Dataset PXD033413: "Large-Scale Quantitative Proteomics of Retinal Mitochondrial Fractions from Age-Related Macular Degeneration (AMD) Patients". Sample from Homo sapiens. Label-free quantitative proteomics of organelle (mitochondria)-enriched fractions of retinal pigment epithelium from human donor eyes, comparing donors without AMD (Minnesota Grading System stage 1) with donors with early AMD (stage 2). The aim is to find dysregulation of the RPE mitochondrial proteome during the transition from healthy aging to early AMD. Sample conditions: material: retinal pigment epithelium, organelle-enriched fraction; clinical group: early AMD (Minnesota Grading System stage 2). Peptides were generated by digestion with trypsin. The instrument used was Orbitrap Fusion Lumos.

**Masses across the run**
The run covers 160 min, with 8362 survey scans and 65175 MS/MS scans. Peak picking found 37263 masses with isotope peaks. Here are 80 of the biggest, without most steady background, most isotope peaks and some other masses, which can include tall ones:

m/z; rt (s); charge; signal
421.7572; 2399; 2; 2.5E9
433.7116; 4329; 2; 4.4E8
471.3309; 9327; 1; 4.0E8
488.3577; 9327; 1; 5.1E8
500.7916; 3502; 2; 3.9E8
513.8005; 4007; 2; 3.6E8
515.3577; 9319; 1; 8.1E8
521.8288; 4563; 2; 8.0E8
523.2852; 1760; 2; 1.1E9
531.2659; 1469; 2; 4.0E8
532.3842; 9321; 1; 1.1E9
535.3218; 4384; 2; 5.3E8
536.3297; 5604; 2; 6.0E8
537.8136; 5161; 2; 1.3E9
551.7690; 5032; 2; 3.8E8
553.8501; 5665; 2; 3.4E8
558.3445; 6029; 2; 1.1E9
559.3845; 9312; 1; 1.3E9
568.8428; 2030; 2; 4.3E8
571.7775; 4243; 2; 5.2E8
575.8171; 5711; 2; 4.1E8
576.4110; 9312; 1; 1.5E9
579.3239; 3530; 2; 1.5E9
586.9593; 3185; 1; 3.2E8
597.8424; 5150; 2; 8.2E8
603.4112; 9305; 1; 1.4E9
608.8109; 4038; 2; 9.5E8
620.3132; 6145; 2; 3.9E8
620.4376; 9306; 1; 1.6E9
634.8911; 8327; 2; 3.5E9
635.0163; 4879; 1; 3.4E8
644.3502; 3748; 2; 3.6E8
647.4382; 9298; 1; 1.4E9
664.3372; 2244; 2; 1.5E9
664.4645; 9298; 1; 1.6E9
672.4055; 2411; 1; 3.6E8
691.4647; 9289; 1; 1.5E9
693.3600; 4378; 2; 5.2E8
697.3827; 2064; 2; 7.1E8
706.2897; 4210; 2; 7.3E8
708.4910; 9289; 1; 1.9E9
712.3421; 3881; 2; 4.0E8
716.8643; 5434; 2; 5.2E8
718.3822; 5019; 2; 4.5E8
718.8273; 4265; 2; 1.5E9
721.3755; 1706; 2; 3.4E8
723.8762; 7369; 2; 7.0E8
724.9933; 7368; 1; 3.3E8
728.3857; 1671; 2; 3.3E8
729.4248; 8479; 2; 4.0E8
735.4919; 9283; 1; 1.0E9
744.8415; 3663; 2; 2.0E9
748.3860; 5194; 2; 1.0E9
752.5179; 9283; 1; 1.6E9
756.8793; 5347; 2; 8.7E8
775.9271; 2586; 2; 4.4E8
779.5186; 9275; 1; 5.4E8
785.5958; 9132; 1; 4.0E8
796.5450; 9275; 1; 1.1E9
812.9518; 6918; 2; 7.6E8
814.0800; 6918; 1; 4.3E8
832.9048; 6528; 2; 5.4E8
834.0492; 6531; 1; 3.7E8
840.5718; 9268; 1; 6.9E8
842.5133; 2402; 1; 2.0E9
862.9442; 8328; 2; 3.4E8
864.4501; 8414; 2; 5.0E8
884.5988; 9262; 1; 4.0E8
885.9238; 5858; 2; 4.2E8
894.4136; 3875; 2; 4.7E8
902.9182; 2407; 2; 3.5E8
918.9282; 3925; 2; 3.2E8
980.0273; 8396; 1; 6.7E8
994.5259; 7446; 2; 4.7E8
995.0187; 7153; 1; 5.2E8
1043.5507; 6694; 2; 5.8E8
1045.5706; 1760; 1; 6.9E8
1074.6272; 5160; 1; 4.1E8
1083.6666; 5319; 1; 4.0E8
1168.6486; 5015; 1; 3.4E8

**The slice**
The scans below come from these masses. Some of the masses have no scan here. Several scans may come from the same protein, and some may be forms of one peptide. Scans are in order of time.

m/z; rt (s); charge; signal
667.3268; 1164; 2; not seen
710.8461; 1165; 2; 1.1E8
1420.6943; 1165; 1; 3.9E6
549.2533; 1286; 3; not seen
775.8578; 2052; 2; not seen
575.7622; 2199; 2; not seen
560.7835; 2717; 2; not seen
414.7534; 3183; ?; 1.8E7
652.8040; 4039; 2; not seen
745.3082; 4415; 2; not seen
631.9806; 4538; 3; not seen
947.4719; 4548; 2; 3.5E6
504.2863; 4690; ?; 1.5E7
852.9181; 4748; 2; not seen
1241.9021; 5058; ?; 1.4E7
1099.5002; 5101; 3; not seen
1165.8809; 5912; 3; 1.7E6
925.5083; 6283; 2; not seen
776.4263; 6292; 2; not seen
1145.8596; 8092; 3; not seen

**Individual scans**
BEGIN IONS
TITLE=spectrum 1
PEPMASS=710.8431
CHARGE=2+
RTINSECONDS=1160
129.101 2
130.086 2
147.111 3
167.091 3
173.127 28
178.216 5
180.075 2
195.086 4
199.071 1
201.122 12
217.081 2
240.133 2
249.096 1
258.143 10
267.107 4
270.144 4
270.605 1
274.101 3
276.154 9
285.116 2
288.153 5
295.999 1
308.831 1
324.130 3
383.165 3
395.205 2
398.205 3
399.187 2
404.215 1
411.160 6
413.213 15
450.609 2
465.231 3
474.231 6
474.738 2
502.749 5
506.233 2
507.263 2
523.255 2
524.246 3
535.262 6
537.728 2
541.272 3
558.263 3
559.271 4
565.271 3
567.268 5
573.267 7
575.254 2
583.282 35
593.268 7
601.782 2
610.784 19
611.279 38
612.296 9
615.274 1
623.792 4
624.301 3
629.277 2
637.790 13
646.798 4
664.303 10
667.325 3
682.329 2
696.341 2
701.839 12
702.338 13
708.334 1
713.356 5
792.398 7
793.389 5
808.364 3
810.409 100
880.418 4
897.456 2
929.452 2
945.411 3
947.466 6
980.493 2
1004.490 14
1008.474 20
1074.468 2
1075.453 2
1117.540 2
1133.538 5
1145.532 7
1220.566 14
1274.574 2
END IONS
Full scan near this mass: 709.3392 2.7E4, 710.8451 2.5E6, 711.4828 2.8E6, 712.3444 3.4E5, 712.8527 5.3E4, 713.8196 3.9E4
Explained peaks:
- y1-H2O, 129.101
- y1-NH3, 130.086
- y1, 147.111
- GH-CO internal, 167.091
- a2, 173.127
- GH internal, 195.086
- SE-H2O internal, 199.071
- b2, 201.122
- SE internal, 217.081
- HE-H2O internal, 249.096
- y2-H2O, 258.143
- HE internal, 267.107
- b3-H2O, 270.144
- SEG internal, 274.101
- y2, 276.154
- b3, 288.153
- EGH internal, 324.130
- y3-H2O, 395.205
- PTAQ internal, 398.205
- b4-H2O, 399.187
- SEGH internal, 411.160
- y3, 413.213
- y8-H2O++, 465.231
- y8++, 474.231
- y9++, 502.749
- y4-H2O, 523.255
- y4-NH3, 524.246
- PTAQH internal, 535.262
- y4, 541.272
- y10-H2O++, 558.263
- y10++, 567.268
- b11++, 573.267
- a6, 583.282
- b6-H2O, 593.268
- y11-H2O++, 601.782
- y11++, 610.784
- b6, 611.279
- b12-NH3++, 629.277
- b12++, 637.790
- PTAQHE internal, 664.303
- y12++, 667.325
- precursor-H2O++, 701.839
- precursor-NH3++, 702.338
- b7, 708.334
- y6, 713.356
- y7-H2O, 792.398
- y7-NH3, 793.389
- y7, 810.409
- b9, 880.418
- y8-H2O, 929.452
- y8, 947.466
- y9, 1004.490
- b10, 1008.474
- a11, 1117.540
- y10, 1133.538
- b11, 1145.532
- y11, 1220.566
- b12, 1274.574
Rank 1: SLSEGHPTAQHEK (prob. 99%)

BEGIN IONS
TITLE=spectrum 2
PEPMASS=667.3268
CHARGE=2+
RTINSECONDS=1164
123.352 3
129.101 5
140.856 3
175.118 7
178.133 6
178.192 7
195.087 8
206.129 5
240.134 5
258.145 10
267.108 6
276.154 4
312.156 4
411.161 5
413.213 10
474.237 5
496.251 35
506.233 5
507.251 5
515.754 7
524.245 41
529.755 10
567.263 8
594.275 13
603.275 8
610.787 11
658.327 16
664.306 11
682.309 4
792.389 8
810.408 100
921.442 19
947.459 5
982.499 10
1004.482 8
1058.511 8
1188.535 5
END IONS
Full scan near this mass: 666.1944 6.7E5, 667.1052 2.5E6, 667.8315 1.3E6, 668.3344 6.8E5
Against scan 1, this peptide measures about 87.03 Da lighter. Shared peaks include scan 1's y2, y3, y7, y8, y8++, y9, y10++ and y11++. Shifted by that mass, divided by the ion's charge: that scan's b6 to 524.245 (b5 here), b10 to 921.442 (b9 here), b11 to 1058.511 (b10 here), b11++ to 529.755 (b10++ here), b12++ to 594.275 (b11++ here).
Explained peaks:
- y1-H2O, 129.101
- GH internal, 195.087
- y2-H2O, 258.145
- HE internal, 267.108
- y2, 276.154
- b3-H2O, 312.156
- SEGH internal, 411.161
- y3, 413.213
- y8++, 474.237
- a5, 496.251
- b5-H2O, 506.233
- b5, 524.245
- b10++, 529.755
- y10++, 567.263
- b11++, 594.275
- y11++, 610.787
- precursor-H2O++, 658.327
- PTAQHE internal, 664.306
- y7-H2O, 792.389
- y7, 810.408
- b9, 921.442
- y8, 947.459
- y9, 1004.482
- b10, 1058.511
Rank 1: LSEGHPTAQHEK (prob. 99%)

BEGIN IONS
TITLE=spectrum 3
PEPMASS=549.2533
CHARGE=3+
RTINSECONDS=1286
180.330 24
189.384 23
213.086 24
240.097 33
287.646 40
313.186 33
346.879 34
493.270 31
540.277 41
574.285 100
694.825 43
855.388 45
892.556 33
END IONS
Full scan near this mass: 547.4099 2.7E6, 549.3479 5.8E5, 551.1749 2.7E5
Explained peaks:
- DP internal, 213.086
- b2-H2O, 240.097
- y5++, 287.646
- PSK internal, 313.186
- y9++, 493.270
- y5, 574.285
- y12++, 694.825
Rank 1: EQC[+57.0215]QDPSKVPSENK (prob. 60%)

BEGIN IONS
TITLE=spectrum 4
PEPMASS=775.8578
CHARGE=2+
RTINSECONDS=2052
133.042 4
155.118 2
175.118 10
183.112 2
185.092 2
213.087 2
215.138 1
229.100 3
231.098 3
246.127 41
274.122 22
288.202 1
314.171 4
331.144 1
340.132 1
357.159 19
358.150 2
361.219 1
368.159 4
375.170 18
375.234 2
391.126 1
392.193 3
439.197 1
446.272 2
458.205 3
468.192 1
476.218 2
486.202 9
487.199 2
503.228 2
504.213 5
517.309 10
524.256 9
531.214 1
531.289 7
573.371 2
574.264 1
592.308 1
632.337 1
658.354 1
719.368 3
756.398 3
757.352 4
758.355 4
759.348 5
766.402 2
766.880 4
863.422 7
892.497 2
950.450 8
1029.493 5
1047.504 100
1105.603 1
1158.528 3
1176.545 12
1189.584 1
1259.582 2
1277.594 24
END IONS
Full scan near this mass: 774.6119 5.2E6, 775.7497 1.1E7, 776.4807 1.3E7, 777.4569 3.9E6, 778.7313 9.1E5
Explained peaks:
- a1, 133.042
- y1, 175.118
- PS internal, 185.092
- TE-H2O internal, 213.087
- LT internal, 215.138
- TE internal, 231.098
- a2, 246.127
- b2, 274.122
- y2, 288.202
- b3-H2O, 357.159
- b3, 375.170
- y3, 375.234
- y4, 446.272
- a4, 476.218
- b4-H2O, 486.202
- b4, 504.213
- y5, 517.309
- y11++, 524.256
- y6, 632.337
- y7, 719.368
- y9, 863.422
- y10, 950.450
- y11-H2O, 1029.493
- y11, 1047.504
- y12-H2O, 1158.528
- y12, 1176.545
- y13-H2O, 1259.582
- y13, 1277.594
Rank 1: C[+57.0215]LTEPSSGSDAASIR (prob. 99%)

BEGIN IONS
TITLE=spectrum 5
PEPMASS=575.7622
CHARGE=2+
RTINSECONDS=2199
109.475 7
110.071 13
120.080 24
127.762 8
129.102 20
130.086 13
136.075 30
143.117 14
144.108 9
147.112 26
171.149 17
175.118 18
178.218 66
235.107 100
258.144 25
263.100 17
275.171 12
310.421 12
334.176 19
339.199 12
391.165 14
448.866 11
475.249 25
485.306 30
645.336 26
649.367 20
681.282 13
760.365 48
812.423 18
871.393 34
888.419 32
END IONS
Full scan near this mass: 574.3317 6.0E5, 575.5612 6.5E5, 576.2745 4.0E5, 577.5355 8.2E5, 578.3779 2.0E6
Explained peaks:
- immonium F, 120.080
- y1-H2O, 129.102
- y1-NH3, 130.086
- y1, 147.112
- a2, 235.107
- y2-NH3, 258.144
- b2, 263.100
- y2, 275.171
- PLQ internal, 339.199
- b3, 391.165
- y4, 485.306
- y5, 645.336
- y6, 760.365
- y7-NH3, 871.393
- y7, 888.419
Rank 1: DFQDC[+57.0215]PLQK (prob. 99%)

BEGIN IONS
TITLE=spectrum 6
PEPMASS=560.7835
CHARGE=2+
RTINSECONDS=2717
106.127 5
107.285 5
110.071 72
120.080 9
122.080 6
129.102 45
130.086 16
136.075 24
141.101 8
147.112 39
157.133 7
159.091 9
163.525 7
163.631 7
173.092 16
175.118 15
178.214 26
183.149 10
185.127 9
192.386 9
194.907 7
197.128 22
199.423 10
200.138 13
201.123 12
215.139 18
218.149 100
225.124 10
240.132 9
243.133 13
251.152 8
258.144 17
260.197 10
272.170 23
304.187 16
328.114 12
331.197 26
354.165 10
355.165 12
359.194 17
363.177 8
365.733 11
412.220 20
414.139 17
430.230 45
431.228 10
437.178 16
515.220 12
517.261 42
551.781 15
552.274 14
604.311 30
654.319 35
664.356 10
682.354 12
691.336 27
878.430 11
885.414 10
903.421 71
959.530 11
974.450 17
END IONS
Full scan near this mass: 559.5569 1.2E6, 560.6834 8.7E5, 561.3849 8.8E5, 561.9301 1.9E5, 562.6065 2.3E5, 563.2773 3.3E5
Explained peaks:
- immonium H, 110.071
- y1-H2O, 129.102
- y1-NH3, 130.086
- y1, 147.112
- a2, 197.128
- y2-H2O, 200.138
- y2-NH3, 201.123
- LE-CO internal, 215.139
- y2, 218.149
- b2, 225.124
- LE internal, 243.133
- b3, 354.165
- y4-H2O, 412.220
- y4, 430.230
- HSPD internal, 437.178
- y5, 517.261
- precursor-H2O++, 551.781
- precursor-NH3++, 552.274
- b5, 604.311
- y6, 654.319
- b6, 691.336
- y8-H2O, 878.430
- b8-H2O, 885.414
- b8, 903.421
- b9, 974.450
Rank 1: [-17.0265]-QLEIHSPDAK (prob. 99%)

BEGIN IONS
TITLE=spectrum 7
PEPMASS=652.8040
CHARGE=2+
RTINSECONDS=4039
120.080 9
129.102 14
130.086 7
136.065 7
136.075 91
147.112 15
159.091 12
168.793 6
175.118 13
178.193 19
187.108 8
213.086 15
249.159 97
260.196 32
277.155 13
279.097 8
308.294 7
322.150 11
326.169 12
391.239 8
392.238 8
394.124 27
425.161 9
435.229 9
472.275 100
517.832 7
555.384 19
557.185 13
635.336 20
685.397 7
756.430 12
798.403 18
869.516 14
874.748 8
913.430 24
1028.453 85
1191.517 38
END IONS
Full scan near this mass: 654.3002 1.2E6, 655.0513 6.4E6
Explained peaks:
- y1-H2O, 129.102
- y1-NH3, 130.086
- immonium Y, 136.075
- y1, 147.112
- PD internal, 213.086
- a2, 249.159
- y2, 260.196
- b2, 277.155
- YD internal, 279.097
- PDL internal, 326.169
- YDD internal, 394.124
- y4, 472.275
- YDDY internal, 557.185
- y5, 635.336
- y6, 798.403
- y7, 913.430
- y8, 1028.453
- y9, 1191.517
Rank 1: IYDDYYPDLK (prob. 99%)

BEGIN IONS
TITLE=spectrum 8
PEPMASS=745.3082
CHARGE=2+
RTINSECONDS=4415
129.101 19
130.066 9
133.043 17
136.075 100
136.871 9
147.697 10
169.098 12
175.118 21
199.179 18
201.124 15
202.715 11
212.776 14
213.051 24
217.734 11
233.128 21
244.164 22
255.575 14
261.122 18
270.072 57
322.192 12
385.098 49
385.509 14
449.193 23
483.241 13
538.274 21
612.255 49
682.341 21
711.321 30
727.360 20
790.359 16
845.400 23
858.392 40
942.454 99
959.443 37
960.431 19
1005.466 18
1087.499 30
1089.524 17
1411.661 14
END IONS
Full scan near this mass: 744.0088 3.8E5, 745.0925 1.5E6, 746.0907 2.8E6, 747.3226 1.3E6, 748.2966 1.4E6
Explained peaks:
- y1-H2O, 129.101
- immonium Y, 136.075
- y2-NH3, 201.124
- b2, 213.051
- YP-CO internal, 233.128
- YP internal, 261.122
- b3, 270.072
- b4, 385.098
- y6, 682.341
- y7, 845.400
- y8, 942.454
- y9-H2O, 1087.499
Rank 1: DN[-17.0265]GDYPYFETSAK (prob. 75%)

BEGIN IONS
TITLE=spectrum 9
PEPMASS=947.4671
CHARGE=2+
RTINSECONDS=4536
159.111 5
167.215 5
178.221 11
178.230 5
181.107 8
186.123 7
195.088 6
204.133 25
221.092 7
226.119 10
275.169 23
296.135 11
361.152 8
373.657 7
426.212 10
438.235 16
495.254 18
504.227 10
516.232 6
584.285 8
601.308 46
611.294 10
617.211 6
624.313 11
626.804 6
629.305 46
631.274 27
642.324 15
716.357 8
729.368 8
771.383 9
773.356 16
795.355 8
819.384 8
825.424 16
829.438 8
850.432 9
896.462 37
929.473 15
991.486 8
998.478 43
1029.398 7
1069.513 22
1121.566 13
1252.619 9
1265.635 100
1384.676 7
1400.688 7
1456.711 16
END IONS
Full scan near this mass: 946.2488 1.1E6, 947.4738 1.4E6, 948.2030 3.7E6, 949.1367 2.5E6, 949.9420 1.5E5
Explained peaks:
- y2-H2O, 186.123
- y2, 204.133
- b2, 221.092
- PQ internal, 226.119
- y3, 275.169
- SAH internal, 296.135
- y4, 438.235
- y5, 495.254
- PQMF internal, 504.227
- a6, 601.308
- b6-H2O, 611.294
- PVAPQM internal, 624.313
- b12++, 626.804
- b6, 629.305
- y6, 642.324
- y7, 773.356
- b8, 825.424
- b9, 896.462
- y9, 998.478
- y10, 1069.513
- b11, 1121.566
- b12, 1252.619
- y12, 1265.635
- b14, 1456.711
Rank 1: YGLSAHPVAPQMFGYAGK (prob. 99%)

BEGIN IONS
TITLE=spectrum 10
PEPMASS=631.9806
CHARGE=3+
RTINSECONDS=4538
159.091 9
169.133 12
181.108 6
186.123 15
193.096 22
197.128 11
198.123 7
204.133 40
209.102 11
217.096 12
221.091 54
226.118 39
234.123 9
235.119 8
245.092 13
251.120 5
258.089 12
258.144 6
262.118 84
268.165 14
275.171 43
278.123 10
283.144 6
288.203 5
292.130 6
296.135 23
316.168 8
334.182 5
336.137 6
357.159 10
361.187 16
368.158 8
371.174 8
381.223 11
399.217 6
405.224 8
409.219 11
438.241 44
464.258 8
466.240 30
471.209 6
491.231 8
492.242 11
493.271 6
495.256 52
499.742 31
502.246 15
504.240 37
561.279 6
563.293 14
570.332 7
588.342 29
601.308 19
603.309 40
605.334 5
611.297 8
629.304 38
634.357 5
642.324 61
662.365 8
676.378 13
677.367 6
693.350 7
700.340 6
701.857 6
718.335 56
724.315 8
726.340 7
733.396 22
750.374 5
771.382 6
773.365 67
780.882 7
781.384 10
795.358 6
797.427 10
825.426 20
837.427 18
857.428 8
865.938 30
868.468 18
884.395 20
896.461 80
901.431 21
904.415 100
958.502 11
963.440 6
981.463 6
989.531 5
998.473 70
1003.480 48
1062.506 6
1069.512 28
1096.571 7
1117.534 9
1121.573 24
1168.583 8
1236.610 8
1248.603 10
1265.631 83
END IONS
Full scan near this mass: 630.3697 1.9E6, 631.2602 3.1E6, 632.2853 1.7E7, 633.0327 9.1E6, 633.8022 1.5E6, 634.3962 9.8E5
The same neutral mass as scan 9, in a different charge state and at about the same time. Recurring here: that scan's y2, y3, y5, y6, y7, y9, y10 and y12.
Explained peaks:
- PV-CO internal, 169.133
- AH-CO internal, 181.108
- y2-H2O, 186.123
- a2, 193.096
- PV internal, 197.128
- PQ-CO internal, 198.123
- y2, 204.133
- AH internal, 209.102
- b2, 221.091
- PQ internal, 226.118
- HP internal, 235.119
- y3-NH3, 258.144
- PVA internal, 268.165
- y3, 275.171
- SAH-H2O internal, 278.123
- GYA internal, 292.130
- SAH internal, 296.135
- b3-H2O, 316.168
- MFG internal, 336.137
- PQM internal, 357.159
- FGY internal, 368.158
- AHPV internal, 405.224
- LSAH internal, 409.219
- y9-NH3++, 491.231
- b5, 492.242
- y5, 495.256
- y9++, 499.742
- a6, 601.308
- b6-H2O, 611.297
- b6, 629.304
- y6, 642.324
- b13++, 700.340
- y13++, 701.857
- PQMFGY internal, 724.315
- y7, 773.365
- y15++, 780.882
- y15++ isotope, 781.384
- a8, 797.427
- b8, 825.426
- y16++, 837.427
- y17-NH3++, 857.428
- y17++, 865.938
- a9, 868.468
- y8-NH3, 884.395
- b9, 896.461
- y8, 901.431
- y9, 998.473
- y10, 1069.512
- b11, 1121.573
- y11, 1168.583
- y12-NH3, 1248.603
- y12, 1265.631
Rank 1: YGLSAHPVAPQMFGYAGK (prob. 99%)

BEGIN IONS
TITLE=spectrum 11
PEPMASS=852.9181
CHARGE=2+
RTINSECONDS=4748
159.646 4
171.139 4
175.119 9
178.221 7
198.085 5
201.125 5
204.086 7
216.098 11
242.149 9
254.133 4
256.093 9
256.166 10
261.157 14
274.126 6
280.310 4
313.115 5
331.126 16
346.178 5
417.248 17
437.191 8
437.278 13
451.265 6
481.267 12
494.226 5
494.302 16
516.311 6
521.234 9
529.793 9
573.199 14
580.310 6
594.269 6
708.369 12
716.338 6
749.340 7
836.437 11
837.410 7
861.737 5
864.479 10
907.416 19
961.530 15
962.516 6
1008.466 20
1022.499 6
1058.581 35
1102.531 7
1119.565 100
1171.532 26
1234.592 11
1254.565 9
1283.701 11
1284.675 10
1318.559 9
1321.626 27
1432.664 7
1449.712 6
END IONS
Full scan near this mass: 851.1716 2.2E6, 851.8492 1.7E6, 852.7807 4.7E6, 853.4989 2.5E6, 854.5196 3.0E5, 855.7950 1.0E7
Explained peaks:
- y1, 175.119
- b3, 256.166
- QSD-H2O internal, 313.115
- QSD internal, 331.126
- y3, 451.265
- y4, 580.310
- y5, 708.369
- y11-H2O++, 716.338
- y6, 836.437
- y7, 1022.499
- y8-NH3, 1102.531
- y8, 1119.565
- y9, 1234.592
- b11, 1254.565
- y10, 1321.626
- y11-NH3, 1432.664
Rank 1: AALQSDPWQQELYR (prob. 99%)

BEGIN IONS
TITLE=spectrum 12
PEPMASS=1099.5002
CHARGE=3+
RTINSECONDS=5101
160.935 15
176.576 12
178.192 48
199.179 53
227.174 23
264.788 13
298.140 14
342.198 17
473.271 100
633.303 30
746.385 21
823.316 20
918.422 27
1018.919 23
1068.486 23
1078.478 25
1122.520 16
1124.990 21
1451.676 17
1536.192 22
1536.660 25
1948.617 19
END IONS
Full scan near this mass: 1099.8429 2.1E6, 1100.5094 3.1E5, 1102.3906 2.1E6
Explained peaks:
- a2, 199.179
- b2, 227.174
- b3, 342.198
- y5, 473.271
- y6, 633.303
- y7, 746.385
- y9, 918.422
- y10, 1078.478
Rank 1: ILDSVEDNYIVLNKDDNEEC[+57.0215]GDIC[+57.0215]PGTAK (prob. 90%)

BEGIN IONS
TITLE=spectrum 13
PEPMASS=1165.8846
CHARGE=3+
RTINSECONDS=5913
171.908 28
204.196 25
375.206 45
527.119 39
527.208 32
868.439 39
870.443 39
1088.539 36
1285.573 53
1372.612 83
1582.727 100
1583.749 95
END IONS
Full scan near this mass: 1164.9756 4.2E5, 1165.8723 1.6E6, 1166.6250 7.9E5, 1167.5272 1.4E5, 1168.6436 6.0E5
Explained peaks:
- b8, 870.443
- y13, 1285.573
- y14, 1372.612
- y16, 1582.727
Rank 1: RPSQSSQVSEGSLSSFTFPLSGSSTSESLESSSK via the M+1 peak (prob. 60%)

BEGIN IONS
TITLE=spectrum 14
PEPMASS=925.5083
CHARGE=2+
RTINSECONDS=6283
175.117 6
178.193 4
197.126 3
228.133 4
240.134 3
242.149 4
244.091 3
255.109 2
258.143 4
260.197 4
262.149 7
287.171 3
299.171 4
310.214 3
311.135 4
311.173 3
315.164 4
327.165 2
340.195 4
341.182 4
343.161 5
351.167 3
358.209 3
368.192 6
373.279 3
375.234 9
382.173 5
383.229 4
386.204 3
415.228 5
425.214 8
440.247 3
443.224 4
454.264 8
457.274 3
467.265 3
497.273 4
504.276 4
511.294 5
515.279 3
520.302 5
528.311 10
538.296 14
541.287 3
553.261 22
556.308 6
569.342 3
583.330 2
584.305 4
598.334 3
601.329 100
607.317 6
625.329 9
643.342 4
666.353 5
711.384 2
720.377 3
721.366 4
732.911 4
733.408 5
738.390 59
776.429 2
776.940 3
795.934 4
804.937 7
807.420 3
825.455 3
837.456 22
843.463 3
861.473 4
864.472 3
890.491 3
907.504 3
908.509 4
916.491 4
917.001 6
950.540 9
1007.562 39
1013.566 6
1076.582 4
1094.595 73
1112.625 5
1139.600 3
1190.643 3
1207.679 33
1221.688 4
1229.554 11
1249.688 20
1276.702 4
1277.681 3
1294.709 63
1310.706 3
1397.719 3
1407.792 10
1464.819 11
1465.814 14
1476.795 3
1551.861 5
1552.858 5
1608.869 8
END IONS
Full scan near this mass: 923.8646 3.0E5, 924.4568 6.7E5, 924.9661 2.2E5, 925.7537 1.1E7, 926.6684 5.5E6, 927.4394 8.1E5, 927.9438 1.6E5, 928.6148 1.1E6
Explained peaks:
- y1, 175.117
- GLG internal, 228.133
- LGS-H2O internal, 240.134
- b3, 242.149
- LGS internal, 258.143
- y2, 262.149
- b4, 299.171
- GLGS internal, 315.164
- y3-NH3, 358.209
- b5-H2O, 368.192
- y3, 375.234
- b5, 386.204
- a6, 415.228
- b6-H2O, 425.214
- b6, 443.224
- y4, 504.276
- a7, 528.311
- b7-H2O, 538.296
- b7, 556.308
- y5-NH3, 584.305
- y5, 601.329
- b8-H2O, 625.329
- b8, 643.342
- y6-H2O, 720.377
- y6-NH3, 721.366
- y14++, 732.911
- y14++ isotope, 733.408
- y6, 738.390
- y15++, 776.429
- y16-H2O++, 795.934
- y16++, 804.937
- y7, 837.456
- b10, 843.463
- y17++, 861.473
- precursor-NH3++, 917.001
- y8, 950.540
- y9, 1007.562
- b12, 1013.566
- y10-H2O, 1076.582
- y10, 1094.595
- b13, 1112.625
- y11-NH3, 1190.643
- y11, 1207.679
- a14, 1221.688
- b14, 1249.688
- y12-H2O, 1276.702
- y12-NH3, 1277.681
- y12, 1294.709
- y13, 1407.792
- y14, 1464.819
- y14 isotope, 1465.814
- y15, 1551.861
- y15 isotope, 1552.858
- y16, 1608.869
Rank 1: AGLGSGLSLSGLVHPELSR (prob. 99%)

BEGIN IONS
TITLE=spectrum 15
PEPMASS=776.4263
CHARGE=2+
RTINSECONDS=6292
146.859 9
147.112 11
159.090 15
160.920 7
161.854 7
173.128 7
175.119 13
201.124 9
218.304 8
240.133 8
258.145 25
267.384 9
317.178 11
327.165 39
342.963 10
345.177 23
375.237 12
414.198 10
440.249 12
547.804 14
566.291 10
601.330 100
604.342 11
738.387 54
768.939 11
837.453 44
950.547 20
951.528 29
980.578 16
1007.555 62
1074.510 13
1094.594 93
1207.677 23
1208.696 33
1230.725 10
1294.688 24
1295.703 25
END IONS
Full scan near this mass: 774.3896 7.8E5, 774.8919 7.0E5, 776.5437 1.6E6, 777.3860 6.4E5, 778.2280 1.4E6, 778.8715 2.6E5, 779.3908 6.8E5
Relative to scan 14, this peptide measures about 298.16 Da lighter. Recurring here: scan 14's y3, y5, y6, y7, y8, y9, y10 and y11. Moved by the same mass: that scan's b7 to 258.145 (b3 here), b8 to 345.177 (b4 here), b14 to 951.528 (b10 here).
Explained peaks:
- LS-CO internal, 173.128
- y1, 175.119
- LS internal, 201.124
- b3-H2O, 240.133
- b3, 258.145
- b4-H2O, 327.165
- b4, 345.177
- y3, 375.237
- b5-H2O, 440.249
- y10++, 547.804
- y5, 601.330
- y11++, 604.342
- y6, 738.387
- y7, 837.453
- y8, 950.547
- b10, 951.528
- y9, 1007.555
- y10, 1094.594
- y11, 1207.677
Rank 1: SGLSLSGLVHPELSR (prob. 99%)

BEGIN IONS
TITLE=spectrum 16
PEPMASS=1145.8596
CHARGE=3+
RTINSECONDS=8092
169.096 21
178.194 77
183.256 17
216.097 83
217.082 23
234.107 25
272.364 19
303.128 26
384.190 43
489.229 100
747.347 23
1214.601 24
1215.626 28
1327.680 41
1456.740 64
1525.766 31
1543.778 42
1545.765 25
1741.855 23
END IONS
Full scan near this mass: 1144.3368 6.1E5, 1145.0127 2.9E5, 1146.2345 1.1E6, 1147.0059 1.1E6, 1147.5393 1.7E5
Explained peaks:
- PA internal, 169.096
- y2-H2O, 216.097
- y2-NH3, 217.082
- y2, 234.107
- y3-H2O, 303.128
- y5, 489.229
- b10, 1214.601
- b11, 1327.680
- b12, 1456.740
- b13-H2O, 1525.766
- b13, 1543.778
- b15, 1741.855
Rank 1: LITSFLELHC[+57.0215]LESPTELSQSSDSEAGDPASQS (prob. 60%)

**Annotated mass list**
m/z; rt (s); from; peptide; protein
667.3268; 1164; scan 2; LSEGHPTAQHEK; ACADVL
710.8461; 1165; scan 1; SLSEGHPTAQHEK; ACADVL
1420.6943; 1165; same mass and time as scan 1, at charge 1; SLSEGHPTAQHEK; ACADVL
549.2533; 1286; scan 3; EQC[+57.0215]QDPSKVPSENK (uncertain); NCSTN, if the peptide is right
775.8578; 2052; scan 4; C[+57.0215]LTEPSSGSDAASIR; ACADVL
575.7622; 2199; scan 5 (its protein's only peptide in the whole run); DFQDC[+57.0215]PLQK; GPR108 (rests on one peptide)
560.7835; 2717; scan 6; [-17.0265]-QLEIHSPDAK; SNTB1
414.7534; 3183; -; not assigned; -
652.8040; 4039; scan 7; IYDDYYPDLK; CXADR
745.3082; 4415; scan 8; DN[-17.0265]GDYPYFETSAK (uncertain); RAB9A, if the peptide is right
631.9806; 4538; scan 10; YGLSAHPVAPQMFGYAGK; SCP2
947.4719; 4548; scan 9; YGLSAHPVAPQMFGYAGK; SCP2
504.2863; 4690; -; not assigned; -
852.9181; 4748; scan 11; AALQSDPWQQELYR; ACADVL
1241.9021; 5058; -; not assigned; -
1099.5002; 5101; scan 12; ILDSVEDNYIVLNKDDNEEC[+57.0215]GDIC[+57.0215]PGTAK; INSR
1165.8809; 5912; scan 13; RPSQSSQVSEGSLSSFTFPLSGSSTSESLESSSK via the M+1 peak (uncertain); MPDZ, if the peptide is right
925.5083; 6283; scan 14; AGLGSGLSLSGLVHPELSR; ACADVL
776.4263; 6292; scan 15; SGLSLSGLVHPELSR; ACADVL
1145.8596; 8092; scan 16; LITSFLELHC[+57.0215]LESPTELSQSSDSEAGDPASQS (uncertain); CYBC1, if the peptide is right

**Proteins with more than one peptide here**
- Scans 1, 2, 4, 11, 14 and 15: 6 peptides of Very long-chain specific acyl-CoA dehydrogenase, mitochondrial (ACADVL, P49748). These scans cover residues 215-229, 513-531, 588-600 and 619-632 of its 655 residues.